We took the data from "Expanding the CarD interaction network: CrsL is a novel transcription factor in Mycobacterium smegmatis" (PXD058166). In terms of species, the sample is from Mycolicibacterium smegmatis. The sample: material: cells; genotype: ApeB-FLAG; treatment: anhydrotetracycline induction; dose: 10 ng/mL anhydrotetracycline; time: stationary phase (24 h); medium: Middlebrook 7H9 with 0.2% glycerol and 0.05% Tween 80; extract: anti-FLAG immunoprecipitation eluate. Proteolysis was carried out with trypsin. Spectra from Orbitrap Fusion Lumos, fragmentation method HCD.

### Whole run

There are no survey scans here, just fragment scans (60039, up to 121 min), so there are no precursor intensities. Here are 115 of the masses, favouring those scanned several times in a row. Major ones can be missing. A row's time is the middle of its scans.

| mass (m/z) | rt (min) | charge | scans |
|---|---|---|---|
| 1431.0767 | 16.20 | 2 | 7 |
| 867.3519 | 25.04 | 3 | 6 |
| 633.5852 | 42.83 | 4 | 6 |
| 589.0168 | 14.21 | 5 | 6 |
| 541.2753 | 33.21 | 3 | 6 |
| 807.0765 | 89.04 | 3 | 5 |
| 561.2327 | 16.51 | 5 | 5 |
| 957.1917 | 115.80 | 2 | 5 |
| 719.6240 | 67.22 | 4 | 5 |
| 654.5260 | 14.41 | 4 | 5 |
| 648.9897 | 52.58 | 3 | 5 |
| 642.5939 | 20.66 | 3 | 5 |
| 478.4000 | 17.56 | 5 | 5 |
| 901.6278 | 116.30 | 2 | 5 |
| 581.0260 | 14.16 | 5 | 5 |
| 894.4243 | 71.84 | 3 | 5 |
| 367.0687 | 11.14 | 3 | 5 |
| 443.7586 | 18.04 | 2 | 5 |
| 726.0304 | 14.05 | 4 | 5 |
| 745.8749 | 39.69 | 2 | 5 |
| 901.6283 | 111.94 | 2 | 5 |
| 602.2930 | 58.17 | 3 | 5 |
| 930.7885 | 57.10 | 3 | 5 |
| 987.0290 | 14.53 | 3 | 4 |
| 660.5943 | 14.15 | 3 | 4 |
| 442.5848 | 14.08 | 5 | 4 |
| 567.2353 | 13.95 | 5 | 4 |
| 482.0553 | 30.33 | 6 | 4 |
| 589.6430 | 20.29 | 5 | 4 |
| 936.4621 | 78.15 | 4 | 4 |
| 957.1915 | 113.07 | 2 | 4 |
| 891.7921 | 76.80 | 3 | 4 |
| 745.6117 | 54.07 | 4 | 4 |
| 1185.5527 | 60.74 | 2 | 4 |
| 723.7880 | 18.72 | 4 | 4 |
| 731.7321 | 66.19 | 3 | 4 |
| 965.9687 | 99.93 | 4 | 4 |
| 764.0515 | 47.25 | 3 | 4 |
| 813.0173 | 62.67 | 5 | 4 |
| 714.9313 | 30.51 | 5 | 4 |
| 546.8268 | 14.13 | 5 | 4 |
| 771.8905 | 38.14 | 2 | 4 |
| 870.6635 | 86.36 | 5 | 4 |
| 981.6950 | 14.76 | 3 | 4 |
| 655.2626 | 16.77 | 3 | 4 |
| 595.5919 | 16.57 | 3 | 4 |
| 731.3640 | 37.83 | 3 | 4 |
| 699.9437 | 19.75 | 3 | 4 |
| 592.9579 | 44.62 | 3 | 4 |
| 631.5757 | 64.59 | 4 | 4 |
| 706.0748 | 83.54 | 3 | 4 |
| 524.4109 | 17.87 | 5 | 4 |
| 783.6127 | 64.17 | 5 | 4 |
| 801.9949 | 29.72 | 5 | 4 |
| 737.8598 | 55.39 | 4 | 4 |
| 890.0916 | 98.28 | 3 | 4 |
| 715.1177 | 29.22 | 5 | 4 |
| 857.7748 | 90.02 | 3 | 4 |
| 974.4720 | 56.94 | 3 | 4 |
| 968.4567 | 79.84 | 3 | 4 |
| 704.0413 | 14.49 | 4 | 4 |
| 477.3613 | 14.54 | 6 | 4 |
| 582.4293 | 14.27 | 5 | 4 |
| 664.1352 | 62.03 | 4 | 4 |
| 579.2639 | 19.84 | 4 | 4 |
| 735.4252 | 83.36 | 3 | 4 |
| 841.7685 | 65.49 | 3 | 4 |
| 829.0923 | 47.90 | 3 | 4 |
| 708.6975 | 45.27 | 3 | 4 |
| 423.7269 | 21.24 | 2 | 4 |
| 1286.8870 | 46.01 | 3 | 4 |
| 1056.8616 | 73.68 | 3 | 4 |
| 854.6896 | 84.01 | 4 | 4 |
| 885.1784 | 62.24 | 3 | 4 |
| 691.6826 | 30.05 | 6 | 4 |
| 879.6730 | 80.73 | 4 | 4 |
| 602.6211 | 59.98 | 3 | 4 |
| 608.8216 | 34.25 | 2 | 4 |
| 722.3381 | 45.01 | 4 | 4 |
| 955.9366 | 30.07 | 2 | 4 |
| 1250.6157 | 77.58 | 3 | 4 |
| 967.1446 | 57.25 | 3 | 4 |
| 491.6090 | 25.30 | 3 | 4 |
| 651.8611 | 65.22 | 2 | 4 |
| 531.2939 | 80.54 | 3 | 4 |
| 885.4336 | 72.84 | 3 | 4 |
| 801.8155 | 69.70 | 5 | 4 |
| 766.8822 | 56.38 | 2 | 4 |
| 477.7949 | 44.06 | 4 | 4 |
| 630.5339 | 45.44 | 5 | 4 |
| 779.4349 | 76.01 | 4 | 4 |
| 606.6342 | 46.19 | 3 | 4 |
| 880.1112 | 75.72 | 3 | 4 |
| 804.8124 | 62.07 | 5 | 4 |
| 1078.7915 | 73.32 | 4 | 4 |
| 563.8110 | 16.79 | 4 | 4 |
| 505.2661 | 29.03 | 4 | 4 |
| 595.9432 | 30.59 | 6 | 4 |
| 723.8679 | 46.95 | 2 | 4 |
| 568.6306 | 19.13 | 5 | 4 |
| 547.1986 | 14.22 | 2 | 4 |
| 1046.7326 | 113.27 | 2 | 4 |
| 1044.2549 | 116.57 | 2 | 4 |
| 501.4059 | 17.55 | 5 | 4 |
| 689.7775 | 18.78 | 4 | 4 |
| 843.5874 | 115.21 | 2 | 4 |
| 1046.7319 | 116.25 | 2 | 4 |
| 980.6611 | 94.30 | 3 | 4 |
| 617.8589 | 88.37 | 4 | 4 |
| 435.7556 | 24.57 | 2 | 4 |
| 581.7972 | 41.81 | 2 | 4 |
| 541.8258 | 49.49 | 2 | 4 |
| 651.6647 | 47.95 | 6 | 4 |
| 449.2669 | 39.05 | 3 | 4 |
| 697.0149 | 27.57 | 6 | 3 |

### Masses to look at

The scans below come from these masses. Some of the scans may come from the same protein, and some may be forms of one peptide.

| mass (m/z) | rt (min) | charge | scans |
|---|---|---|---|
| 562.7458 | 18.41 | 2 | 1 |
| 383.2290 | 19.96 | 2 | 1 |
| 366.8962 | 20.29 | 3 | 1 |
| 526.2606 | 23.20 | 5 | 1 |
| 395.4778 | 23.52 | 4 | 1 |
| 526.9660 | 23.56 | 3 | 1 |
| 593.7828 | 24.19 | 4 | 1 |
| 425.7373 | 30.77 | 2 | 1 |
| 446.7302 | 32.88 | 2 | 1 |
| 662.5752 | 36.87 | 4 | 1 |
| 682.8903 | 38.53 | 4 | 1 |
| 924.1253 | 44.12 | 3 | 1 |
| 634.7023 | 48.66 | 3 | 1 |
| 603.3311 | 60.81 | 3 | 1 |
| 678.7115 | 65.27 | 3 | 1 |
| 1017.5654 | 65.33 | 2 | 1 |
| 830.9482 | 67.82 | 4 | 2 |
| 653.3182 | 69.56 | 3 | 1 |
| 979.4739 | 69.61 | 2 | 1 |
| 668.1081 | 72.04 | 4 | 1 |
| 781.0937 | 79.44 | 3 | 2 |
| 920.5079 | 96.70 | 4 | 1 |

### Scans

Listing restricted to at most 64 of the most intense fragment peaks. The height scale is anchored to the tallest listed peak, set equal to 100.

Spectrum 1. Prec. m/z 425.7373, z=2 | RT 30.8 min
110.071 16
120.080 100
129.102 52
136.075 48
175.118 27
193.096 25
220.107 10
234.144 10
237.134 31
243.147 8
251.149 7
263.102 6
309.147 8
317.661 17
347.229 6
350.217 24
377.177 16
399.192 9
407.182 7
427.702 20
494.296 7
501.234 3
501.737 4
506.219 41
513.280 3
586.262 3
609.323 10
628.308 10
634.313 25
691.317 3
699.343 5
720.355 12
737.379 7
Rank 1: LQDFLSK
Reliability: confident, 99%
From: ABC-type polar-amino-acid transporter (MSMEI_5174, I7FS09)
Ions assigned:
120.080  immonium F
129.102  y1-H2O
234.144  y2
347.229  y3
494.296  y4
609.323  y5
720.355  y6-NH3
737.379  y6
Probable co-eluting peptide: VHLYDAFGYKESDR/4 at m/z 425.71, with y1 175.118, b2 237.134, b3 350.217, y3 377.177, y4 506.219, b4 513.280, b5 628.308, y5 634.313, b6 699.343

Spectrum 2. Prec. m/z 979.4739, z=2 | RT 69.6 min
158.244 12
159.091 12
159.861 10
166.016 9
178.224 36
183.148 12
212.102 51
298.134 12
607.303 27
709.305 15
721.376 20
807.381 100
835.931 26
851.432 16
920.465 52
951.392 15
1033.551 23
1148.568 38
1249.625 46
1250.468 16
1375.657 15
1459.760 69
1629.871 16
Rank 1: DGDPNPLTDLIAETETTR
Reliability: probable, 90%
From: Secreted protease (MSMEI_2717, I7FCD6)
Ions assigned:
212.102  internal PN
607.303  y5
721.376  y13-H2O^2+
807.381  y7
835.931  y15^2+
920.465  y8
1033.551  y9
1148.568  y10
1249.625  y11
1459.760  y13

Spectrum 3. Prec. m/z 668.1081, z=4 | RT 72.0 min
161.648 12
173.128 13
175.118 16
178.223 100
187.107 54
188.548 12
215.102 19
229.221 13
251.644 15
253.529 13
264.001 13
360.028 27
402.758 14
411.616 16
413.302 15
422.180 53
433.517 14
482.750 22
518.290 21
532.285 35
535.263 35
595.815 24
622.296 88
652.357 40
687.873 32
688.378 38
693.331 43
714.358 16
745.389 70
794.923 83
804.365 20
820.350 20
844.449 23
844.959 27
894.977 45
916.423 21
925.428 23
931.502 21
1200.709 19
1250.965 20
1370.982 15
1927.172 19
Rank 1: AGRGPGGASVATVVDAITTALGFPRGDR
Reliability: probable, 90%
From: Secreted protease (MSMEI_2717, I7FCD6)
Ions assigned:
175.118  y1
482.750  b12-H2O^2+
532.285  b13-H2O^2+
535.263  b7-H2O
595.815  y11^2+
652.357  y12^2+
687.873  y13^2+
688.378  y13^2+ iso1
693.331  b9-H2O
745.389  y14^2+
794.923  y15^2+
844.449  y16^2+
894.977  y17^2+

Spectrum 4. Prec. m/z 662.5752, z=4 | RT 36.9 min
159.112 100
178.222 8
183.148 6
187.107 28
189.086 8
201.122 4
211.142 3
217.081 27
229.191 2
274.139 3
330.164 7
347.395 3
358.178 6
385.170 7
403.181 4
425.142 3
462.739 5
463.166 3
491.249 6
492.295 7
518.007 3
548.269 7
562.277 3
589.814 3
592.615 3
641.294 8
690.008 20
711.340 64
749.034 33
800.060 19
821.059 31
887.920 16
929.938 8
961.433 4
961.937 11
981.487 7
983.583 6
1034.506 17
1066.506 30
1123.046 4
Rank 1: SVSELPIM(+15.99)HQDWLNGKEFK(+57.02)C(+57.02)R
Reliability: unlikely, 15%
Next best: SVSELPIM(+15.99)HQDWLNGK(+57.02)EFKC(+57.02)R, unlikely, 15%; SVSELPIM(+15.99)HQDWLNGKE(+57.02)FKC(+57.02)R, unlikely, 10%
Ions assigned for the leading candidate:
159.112  a2
183.148  internal LP-CO
187.107  b2
189.086  internal SE-CO
211.142  internal LP
217.081  internal SE
274.139  b3
330.164  internal SEL
358.178  internal PIM(+15.99)
385.170  b4-H2O
403.181  b4
462.739  y6^2+
491.249  y7^2+
548.269  y8^2+
641.294  y14^3+
711.340  y16^3+
749.034  y17^3+
821.059  y19^3+
887.920  y13^2+
961.433  y14^2+
981.487  y7
1034.506  y16-CH4SO^2+
1066.506  y16^2+
1123.046  y17^2+

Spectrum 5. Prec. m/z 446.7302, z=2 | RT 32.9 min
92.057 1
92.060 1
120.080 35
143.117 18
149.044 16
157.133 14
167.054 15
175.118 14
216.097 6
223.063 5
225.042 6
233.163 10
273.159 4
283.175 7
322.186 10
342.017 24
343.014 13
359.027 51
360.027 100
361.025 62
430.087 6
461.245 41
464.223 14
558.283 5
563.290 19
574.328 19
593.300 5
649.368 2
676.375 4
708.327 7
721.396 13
Rank 1: ALDGVDFR
Reliability: likely, 70%
From: ATP binding protein of ABC transporter (MSMEG_1711, A0QT49), if the peptide is right
Ions assigned:
120.080  immonium F
157.133  a2
175.118  y1
322.186  y2
593.300  y5
708.327  y6

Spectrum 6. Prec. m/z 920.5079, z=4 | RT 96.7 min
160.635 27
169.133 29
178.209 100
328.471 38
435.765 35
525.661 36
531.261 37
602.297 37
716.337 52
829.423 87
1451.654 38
Rank 1: ELPVPVLLLGVQNDPIVGNEGVAAVAATIINAGANNR
Reliability: possible, 60%
From: Secreted protease (MSMEI_2717, I7FCD6), if the peptide is right
Ions assigned:
531.261  y5
602.297  y6
716.337  y7
829.423  y8

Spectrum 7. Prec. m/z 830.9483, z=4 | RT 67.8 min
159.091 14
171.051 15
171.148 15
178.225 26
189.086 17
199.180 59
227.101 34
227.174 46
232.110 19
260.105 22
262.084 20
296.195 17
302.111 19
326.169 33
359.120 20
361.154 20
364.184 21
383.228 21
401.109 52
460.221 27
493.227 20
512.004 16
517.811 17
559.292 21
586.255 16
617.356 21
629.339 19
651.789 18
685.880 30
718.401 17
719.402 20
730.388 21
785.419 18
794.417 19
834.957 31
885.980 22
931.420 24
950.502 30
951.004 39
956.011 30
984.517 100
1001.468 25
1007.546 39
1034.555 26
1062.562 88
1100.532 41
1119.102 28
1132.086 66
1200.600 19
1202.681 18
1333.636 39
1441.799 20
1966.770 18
Rank 1: STWDVPTLALLGVGNGAQVALAYAGAHPTKVSR
Reliability: probable, 90%
From: Secreted protease (MSMEI_2717, I7FCD6)
Ions assigned:
159.091  immonium W
189.086  b2
383.228  internal PTLA
629.339  y12^2+
685.880  y13^2+
834.957  y16^2+
956.011  y19^2+
984.517  y20^2+
1062.562  y22^2+
1119.102  y23^2+
1441.799  y14

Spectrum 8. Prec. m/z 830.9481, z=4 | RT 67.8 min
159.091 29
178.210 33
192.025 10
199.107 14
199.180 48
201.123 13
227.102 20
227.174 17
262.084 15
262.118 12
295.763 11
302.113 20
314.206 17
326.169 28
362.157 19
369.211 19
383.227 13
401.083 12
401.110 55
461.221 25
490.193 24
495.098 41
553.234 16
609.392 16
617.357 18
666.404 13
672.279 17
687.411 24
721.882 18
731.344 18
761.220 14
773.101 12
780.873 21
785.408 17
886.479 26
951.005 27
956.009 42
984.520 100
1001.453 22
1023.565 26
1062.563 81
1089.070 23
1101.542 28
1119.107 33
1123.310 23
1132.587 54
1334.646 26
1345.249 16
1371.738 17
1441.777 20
Same precursor as scan 7 and at about the same time. Recurring here: scan 7's y14, y19^2+, y20^2+, y22^2+ and y23^2+.
Rank 1: STWDVPTLALLGVGNGAQVALAYAGAHPTKVSR
Reliability: probable, 90%
From: Secreted protease (MSMEI_2717, I7FCD6)
Ions assigned:
159.091  immonium W
383.227  internal PTLA
490.193  b4
609.392  internal PTLALL
687.411  y6
956.009  y19^2+
984.520  y20^2+
1023.565  y10
1062.563  y22^2+
1119.107  y23^2+
1441.777  y14

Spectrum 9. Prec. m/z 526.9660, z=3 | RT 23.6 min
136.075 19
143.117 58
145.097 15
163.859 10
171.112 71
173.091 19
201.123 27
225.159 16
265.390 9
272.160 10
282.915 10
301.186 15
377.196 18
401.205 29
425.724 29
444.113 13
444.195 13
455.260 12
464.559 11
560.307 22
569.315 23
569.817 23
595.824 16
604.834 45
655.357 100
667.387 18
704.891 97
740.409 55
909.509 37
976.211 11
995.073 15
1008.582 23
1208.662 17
Rank 1: VAVTAEVLEHTKGPK
Reliability: confident, 99%
From: Large ribosomal subunit protein bL21 (rplU, A0R151)
Ions assigned:
143.117  a2
145.097  internal TA-CO
171.112  b2
173.091  internal TA
201.123  internal VT
272.160  internal AVT
301.186  y3
401.205  internal VTAE
455.260  y8^2+
560.307  y10-H2O^2+
569.315  y10^2+
569.817  y10^2+ iso1
595.824  y11-H2O^2+
604.834  y11^2+
655.357  y12^2+
667.387  y6
704.891  y13^2+
740.409  y14^2+
909.509  y8
1008.582  y9
1208.662  y11

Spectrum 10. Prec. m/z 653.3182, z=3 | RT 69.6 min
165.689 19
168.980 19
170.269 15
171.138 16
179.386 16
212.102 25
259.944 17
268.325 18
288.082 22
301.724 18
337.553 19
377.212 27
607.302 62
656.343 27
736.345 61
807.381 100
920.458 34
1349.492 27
Same neutral mass as scan 2, at another charge and at about the same time. The peaks in common include scan 2's y5, y7 and y8.
Rank 1: DGDPNPLTDLIAETETTR
Reliability: probable, 90%
From: Secreted protease (MSMEI_2717, I7FCD6)
Ions assigned:
212.102  internal PN
288.082  b3
377.212  y3
607.302  y5
736.345  y6
807.381  y7
920.458  y8

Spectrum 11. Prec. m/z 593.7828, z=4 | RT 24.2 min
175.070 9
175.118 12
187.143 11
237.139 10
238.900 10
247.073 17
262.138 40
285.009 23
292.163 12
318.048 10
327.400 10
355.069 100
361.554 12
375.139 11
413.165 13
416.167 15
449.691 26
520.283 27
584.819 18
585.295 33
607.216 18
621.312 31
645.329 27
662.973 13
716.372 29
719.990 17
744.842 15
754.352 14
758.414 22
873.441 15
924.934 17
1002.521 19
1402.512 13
Rank 1: LTDGHFVNSC(+57.02)SDALNRPTPDR
Reliability: probable, 90%
From: Secreted protease (MSMEI_2717, I7FCD6)
Ions assigned:
175.118  y1
187.143  a2
520.283  y9^2+
585.295  y5
621.312  y11^2+
719.990  y19^3+
744.842  y13^2+
924.934  y16^2+

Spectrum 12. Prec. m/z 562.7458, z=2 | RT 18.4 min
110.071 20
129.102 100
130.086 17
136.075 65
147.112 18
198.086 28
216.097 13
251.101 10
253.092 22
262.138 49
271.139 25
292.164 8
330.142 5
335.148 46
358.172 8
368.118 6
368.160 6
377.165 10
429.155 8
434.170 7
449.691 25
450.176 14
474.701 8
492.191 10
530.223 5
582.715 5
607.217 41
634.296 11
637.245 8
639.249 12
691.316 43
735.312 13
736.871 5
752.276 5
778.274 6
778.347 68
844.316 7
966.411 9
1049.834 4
Rank 1: GTGMSGAIDC(+57.02)R
Reliability: confident, 99%
From: Secreted protease (MSMEI_2717, I7FCD6)
Ions assigned:
198.086  b3-H2O
216.097  b3
335.148  y2
434.170  b5
450.176  y3
474.701  y9-H2O^2+
634.296  y5
691.316  y6
778.347  y7
966.411  y9

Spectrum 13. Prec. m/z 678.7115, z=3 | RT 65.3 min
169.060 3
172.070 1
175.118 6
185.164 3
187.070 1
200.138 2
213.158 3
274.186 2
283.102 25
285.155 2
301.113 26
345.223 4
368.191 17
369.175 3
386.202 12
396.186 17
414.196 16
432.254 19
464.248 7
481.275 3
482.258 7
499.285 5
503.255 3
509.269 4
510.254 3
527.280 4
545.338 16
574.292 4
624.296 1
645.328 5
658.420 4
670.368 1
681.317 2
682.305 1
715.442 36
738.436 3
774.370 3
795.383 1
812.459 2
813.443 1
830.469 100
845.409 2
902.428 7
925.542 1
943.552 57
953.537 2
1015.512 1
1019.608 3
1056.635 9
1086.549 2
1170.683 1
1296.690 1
Rank 1: LVLDSPLPLAIGAEAAAEQR
Reliability: probable, 90%
From: Secreted protease (MSMEI_2717, I7FCD6)
Ions assigned:
175.118  y1
185.164  a2
213.158  b2
503.255  y4
574.292  y5
645.328  y6
738.436  b7
774.370  y7
845.409  y8
902.428  y9
1015.512  y10
1019.608  b10
1086.549  y11
1296.690  y13
Probable co-eluting peptide: EGNLIDGLISAVR/2 at m/z 678.88, with b2 187.070, y2 274.186, b3 301.113, y3 345.223, b4 414.196, y4 432.254, b5 527.280, y5 545.338, y6 658.420, y7 715.442, y8 830.469, y9 943.552, y10 1056.635, y11 1170.683

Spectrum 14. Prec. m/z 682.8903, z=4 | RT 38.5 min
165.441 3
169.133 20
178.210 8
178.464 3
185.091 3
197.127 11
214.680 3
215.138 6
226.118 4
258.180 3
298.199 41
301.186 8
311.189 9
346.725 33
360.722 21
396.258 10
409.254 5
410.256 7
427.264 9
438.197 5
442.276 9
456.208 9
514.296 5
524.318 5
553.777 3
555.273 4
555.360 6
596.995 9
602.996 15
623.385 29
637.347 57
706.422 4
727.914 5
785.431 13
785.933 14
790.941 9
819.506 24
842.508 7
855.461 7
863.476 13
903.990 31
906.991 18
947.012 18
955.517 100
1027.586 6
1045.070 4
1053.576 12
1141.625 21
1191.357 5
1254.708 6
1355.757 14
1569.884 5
Rank 1: IGKQPVPVPSGVDVTINGQNLSVKGPK
Reliability: confident, 99%
From: Large ribosomal subunit protein uL6 (rplF, A0QSG4)
Ions assigned:
169.133  internal PV-CO
185.091  internal PS
197.127  internal PV
215.138  internal TI
226.118  internal QP
301.186  y3
360.722  b7^2+
409.254  b4-H2O
410.256  b8^2+
427.264  b4
456.208  internal PSGVD
514.296  y10^2+
524.318  b5
555.273  internal PSGVDV
623.385  b6
637.347  y19^3+
727.914  y14^2+
785.431  y15^2+
785.933  y15^2+ iso1
819.506  b8
842.508  y8
863.476  y17^2+
906.991  y18^2+
947.012  y19-NH3^2+
955.517  y19^2+
1027.586  y10
1045.070  y21-NH3^2+
1053.576  y21^2+
1141.625  y11
1254.708  y12
1355.757  y13

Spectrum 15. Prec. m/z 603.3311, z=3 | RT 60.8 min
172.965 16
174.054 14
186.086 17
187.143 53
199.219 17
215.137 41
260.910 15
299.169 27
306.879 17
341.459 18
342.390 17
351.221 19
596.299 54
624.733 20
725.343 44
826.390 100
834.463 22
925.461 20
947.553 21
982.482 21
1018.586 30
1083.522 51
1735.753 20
Rank 1: TLIANLVTGVTEGYTQK
Reliability: probable, 90%
From: Large ribosomal subunit protein uL6 (rplF, A0QSG4)
Ions assigned:
186.086  internal AN
187.143  a2
215.137  b2
299.169  internal IAN
596.299  y5
725.343  y6
826.390  y7
925.461  y8
982.482  y9
1083.522  y10

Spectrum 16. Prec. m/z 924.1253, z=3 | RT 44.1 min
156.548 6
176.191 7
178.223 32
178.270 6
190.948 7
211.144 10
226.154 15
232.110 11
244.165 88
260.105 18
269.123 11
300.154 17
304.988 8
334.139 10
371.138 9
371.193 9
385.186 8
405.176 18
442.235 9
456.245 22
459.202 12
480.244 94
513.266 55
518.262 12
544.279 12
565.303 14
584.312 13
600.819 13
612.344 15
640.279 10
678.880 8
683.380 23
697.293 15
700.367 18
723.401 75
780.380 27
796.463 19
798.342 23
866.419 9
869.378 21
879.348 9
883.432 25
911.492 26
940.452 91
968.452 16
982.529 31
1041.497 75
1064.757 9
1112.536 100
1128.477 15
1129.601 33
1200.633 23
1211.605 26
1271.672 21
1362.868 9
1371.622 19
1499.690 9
Rank 1: VKGQQAALDAFAAQC(+57.02)VATGC(+57.02)PLGPDPK
Reliability: confident, 99%
From: Secreted protease (MSMEI_2717, I7FCD6)
Ions assigned:
211.144  b2-NH3
226.154  y2-H2O
232.110  internal C(+57.02)V-CO
244.165  y2
260.105  internal C(+57.02)V
300.154  internal ALD
334.139  internal DAF
371.193  internal AALD
405.176  internal DAFA
456.245  y4
459.202  internal AQC(+57.02)V
480.244  internal PLGPD
513.266  y5
565.303  b11^2+
600.819  b12^2+
612.344  b6
683.380  b7
700.367  b14^2+
723.401  y7
780.380  b15^2+
796.463  b8
883.432  y8
911.492  b9
940.452  y9
982.529  b10
1041.497  y10
1112.536  y11
1129.601  b11
1200.633  b12
1211.605  y12
1271.672  b13
1371.622  y13
1499.690  y14

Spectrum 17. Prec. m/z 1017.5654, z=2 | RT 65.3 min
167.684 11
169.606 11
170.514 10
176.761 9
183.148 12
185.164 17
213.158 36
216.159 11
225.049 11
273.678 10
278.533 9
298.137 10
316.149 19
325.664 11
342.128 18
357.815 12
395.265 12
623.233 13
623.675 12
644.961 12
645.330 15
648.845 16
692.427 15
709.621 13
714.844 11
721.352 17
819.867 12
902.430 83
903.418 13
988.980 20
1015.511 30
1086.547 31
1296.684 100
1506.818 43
Same neutral mass as scan 13, at another charge and at about the same time. Recurring here: scan 13's b2, y6, y9, y10, y11 and y13.
Rank 1: LVLDSPLPLAIGAEAAAEQR
Reliability: probable, 90%
From: Secreted protease (MSMEI_2717, I7FCD6)
Ions assigned:
185.164  a2
213.158  b2
298.137  internal LDS-H2O
316.149  internal LDS
395.265  internal LPLA
645.330  y6
648.845  y13^2+
902.430  y9
1015.511  y10
1086.547  y11
1296.684  y13
1506.818  y15

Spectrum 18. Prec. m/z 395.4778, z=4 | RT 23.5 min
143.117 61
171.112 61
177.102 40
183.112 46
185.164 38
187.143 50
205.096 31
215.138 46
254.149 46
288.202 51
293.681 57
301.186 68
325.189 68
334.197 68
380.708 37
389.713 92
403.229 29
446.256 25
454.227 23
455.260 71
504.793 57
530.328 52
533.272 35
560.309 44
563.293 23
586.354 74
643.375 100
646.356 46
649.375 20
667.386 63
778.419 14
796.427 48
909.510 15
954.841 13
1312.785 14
Same neutral mass as scan 9, in a different charge state and at about the same time. Shared peaks include scan 9's b2, y3, y6, y8 and y8^2+.
Rank 1: VAVTAEVLEHTKGPK
Reliability: confident, 99%
From: Large ribosomal subunit protein bL21 (rplU, A0R151)
Ions assigned:
143.117  a2
171.112  b2
301.186  y3
325.189  y6-H2O^2+
334.197  y6^2+
389.713  y7-H2O^2+
446.256  y8-H2O^2+
455.260  y8^2+
504.793  y9^2+
530.328  y5
560.309  y10-H2O^2+
646.356  y12-H2O^2+
649.375  y6-H2O
667.386  y6
778.419  y7-H2O
796.427  y7
909.510  y8

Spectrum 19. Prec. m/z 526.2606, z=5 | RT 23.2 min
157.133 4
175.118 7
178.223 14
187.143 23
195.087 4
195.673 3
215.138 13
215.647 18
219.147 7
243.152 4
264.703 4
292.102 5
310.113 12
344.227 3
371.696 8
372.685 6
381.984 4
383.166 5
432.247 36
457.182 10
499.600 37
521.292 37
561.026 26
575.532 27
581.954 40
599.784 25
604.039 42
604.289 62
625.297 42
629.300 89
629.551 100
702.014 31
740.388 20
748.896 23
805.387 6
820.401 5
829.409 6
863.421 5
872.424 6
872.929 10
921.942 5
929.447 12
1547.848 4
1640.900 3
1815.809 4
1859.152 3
Compared with scan 11, this peptide measures about 255.16 Da heavier. The peaks in common include that scan's y1. Moved by the same mass, divided by the ion's charge: scan 11's y11^2+ to 748.896 (y13^2+ here), y13^2+ to 872.424 (y15^2+ here).
Rank 1: LTDGHFVNSC(+57.02)SDALNRPTPDRVR
Reliability: probable, 90%
From: Secreted protease (MSMEI_2717, I7FCD6)
Ions assigned:
175.118  y1
187.143  a2
215.138  b2
215.647  y3^2+
310.113  internal DGH
432.247  y11^3+
457.182  internal DGHF
499.600  y13^3+
581.954  y15^3+
702.014  y18^3+
740.388  y13-NH3^2+
748.896  y13^2+
820.401  y14-NH3^2+
863.421  y15-H2O^2+
872.424  y15^2+
872.929  y15^2+ iso1
929.447  y16^2+

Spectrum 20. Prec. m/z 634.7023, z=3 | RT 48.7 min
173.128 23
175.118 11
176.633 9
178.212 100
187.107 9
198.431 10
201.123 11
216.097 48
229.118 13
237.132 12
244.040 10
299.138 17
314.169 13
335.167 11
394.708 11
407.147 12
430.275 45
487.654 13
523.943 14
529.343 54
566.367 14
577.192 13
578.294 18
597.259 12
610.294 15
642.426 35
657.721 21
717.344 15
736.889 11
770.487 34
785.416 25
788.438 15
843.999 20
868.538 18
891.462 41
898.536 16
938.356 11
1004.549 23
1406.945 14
Rank 1: SQLGSHPIAIQQLVAIAR
Reliability: confident, 99%
From: ATP binding protein of ABC transporter (MSMEG_1711, A0QT49)
Ions assigned:
175.118  y1
216.097  b2
430.275  y4
529.343  y5
610.294  b6
642.426  y6
770.487  y7
843.999  y16^2+
891.462  b9
898.536  y8
1004.549  b10

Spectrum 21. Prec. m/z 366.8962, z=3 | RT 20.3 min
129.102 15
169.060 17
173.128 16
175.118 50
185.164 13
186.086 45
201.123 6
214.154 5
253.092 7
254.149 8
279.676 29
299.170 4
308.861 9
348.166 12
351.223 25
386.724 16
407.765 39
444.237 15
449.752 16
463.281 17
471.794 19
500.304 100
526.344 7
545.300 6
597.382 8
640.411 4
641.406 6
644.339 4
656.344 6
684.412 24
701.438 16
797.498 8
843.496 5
Rank 1: VGQISAVIRR
Reliability: confident, 99%
From: Large ribosomal subunit protein uL6 (rplF, A0QSG4)
Ions assigned:
129.102  a2
173.128  internal IS-CO
175.118  y1
186.086  internal GQ
201.123  internal IS
299.170  internal GQI
351.223  y6^2+
407.765  y7^2+
463.281  y8-NH3^2+
471.794  y8^2+
500.304  y9^2+
526.344  y4-NH3
597.382  y5-NH3
684.412  y6-NH3
701.438  y6
797.498  y7-NH3

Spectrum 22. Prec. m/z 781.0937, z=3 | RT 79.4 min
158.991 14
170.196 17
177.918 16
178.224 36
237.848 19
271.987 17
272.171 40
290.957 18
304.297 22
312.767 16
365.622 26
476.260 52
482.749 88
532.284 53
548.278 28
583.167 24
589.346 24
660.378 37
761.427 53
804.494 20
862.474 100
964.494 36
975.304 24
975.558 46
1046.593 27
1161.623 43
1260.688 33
Rank 1: AGRGPGGASVATVVDAITTALGFPR
Reliability: probable, 90%
From: Secreted protease (MSMEI_2717, I7FCD6)
Ions assigned:
272.171  y2
476.260  y4
482.749  b12-H2O^2+
532.284  b13-H2O^2+
589.346  y5
660.378  y6
761.427  y7
862.474  y8
964.494  b12-H2O
975.558  y9
1046.593  y10
1161.623  y11
1260.688  y12

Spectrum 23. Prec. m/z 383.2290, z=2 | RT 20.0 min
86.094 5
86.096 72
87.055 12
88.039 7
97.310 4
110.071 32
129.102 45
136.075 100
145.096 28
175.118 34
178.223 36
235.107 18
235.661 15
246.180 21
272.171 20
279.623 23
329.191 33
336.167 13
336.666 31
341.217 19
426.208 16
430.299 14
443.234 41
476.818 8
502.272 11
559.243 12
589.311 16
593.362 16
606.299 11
Rank 1: ATYAIVK
Reliability: possible, 60%
From: Large ribosomal subunit protein bL21 (rplU, A0R151), if the peptide is right
Ions assigned:
86.096  immonium L/I
129.102  y1-H2O
136.075  immonium Y
145.096  a2
246.180  y2
430.299  y4
502.272  b5-H2O
593.362  y5

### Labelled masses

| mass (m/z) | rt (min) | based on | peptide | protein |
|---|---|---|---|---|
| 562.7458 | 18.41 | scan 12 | GTGMSGAIDC(+57.02)R | Secreted protease (I7FCD6) |
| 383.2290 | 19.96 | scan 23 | ATYAIVK (uncertain) | rplU, if the peptide is right |
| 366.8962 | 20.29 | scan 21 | VGQISAVIRR | rplF |
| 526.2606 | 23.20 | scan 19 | LTDGHFVNSC(+57.02)SDALNRPTPDRVR | Secreted protease (I7FCD6) |
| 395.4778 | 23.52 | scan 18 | VAVTAEVLEHTKGPK | rplU |
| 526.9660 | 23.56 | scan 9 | VAVTAEVLEHTKGPK | rplU |
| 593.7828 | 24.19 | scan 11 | LTDGHFVNSC(+57.02)SDALNRPTPDR | Secreted protease (I7FCD6) |
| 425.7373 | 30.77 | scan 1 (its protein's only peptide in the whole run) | LQDFLSK | ABC-type polar-amino-acid transporter (I7FS09) (rests on one peptide) |
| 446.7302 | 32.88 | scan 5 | ALDGVDFR (uncertain) | ATP binding protein of ABC transporter (A0QT49), if the peptide is right |
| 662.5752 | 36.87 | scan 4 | SVSELPIM(+15.99)HQDWLNGKEFK(+57.02)C(+57.02)R (only a guess) | - |
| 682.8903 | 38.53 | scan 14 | IGKQPVPVPSGVDVTINGQNLSVKGPK | rplF |
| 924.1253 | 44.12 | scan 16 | VKGQQAALDAFAAQC(+57.02)VATGC(+57.02)PLGPDPK | Secreted protease (I7FCD6) |
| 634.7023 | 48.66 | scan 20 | SQLGSHPIAIQQLVAIAR | ATP binding protein of ABC transporter (A0QT49) |
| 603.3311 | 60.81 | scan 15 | TLIANLVTGVTEGYTQK | rplF |
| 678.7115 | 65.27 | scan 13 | LVLDSPLPLAIGAEAAAEQR | Secreted protease (I7FCD6) |
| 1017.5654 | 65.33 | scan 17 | LVLDSPLPLAIGAEAAAEQR | Secreted protease (I7FCD6) |
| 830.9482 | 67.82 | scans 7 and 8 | STWDVPTLALLGVGNGAQVALAYAGAHPTKVSR | Secreted protease (I7FCD6) |
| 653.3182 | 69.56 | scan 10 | DGDPNPLTDLIAETETTR | Secreted protease (I7FCD6) |
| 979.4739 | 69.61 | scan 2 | DGDPNPLTDLIAETETTR | Secreted protease (I7FCD6) |
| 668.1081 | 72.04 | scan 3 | AGRGPGGASVATVVDAITTALGFPRGDR | Secreted protease (I7FCD6) |
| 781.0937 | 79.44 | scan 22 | AGRGPGGASVATVVDAITTALGFPR | Secreted protease (I7FCD6) |
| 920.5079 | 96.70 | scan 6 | ELPVPVLLLGVQNDPIVGNEGVAAVAATIINAGANNR (uncertain) | Secreted protease (I7FCD6), if the peptide is right |

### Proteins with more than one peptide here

- Scans 2, 3, 7, 8, 10, 11, 12, 13, 16, 17, 19 and 22: 9 peptides of Secreted protease (MSMEI_2717, I7FCD6). These scans cover residues 180-190, 250-329, 341-368 and 384-424 of its 538 residues. Scan 6 may belong here too.
- Scans 14, 15 and 21: 3 peptides of Large ribosomal subunit protein uL6 (rplF, A0QSG4). These scans cover residues 4-30, 71-87 and 142-151 of its 179 residues.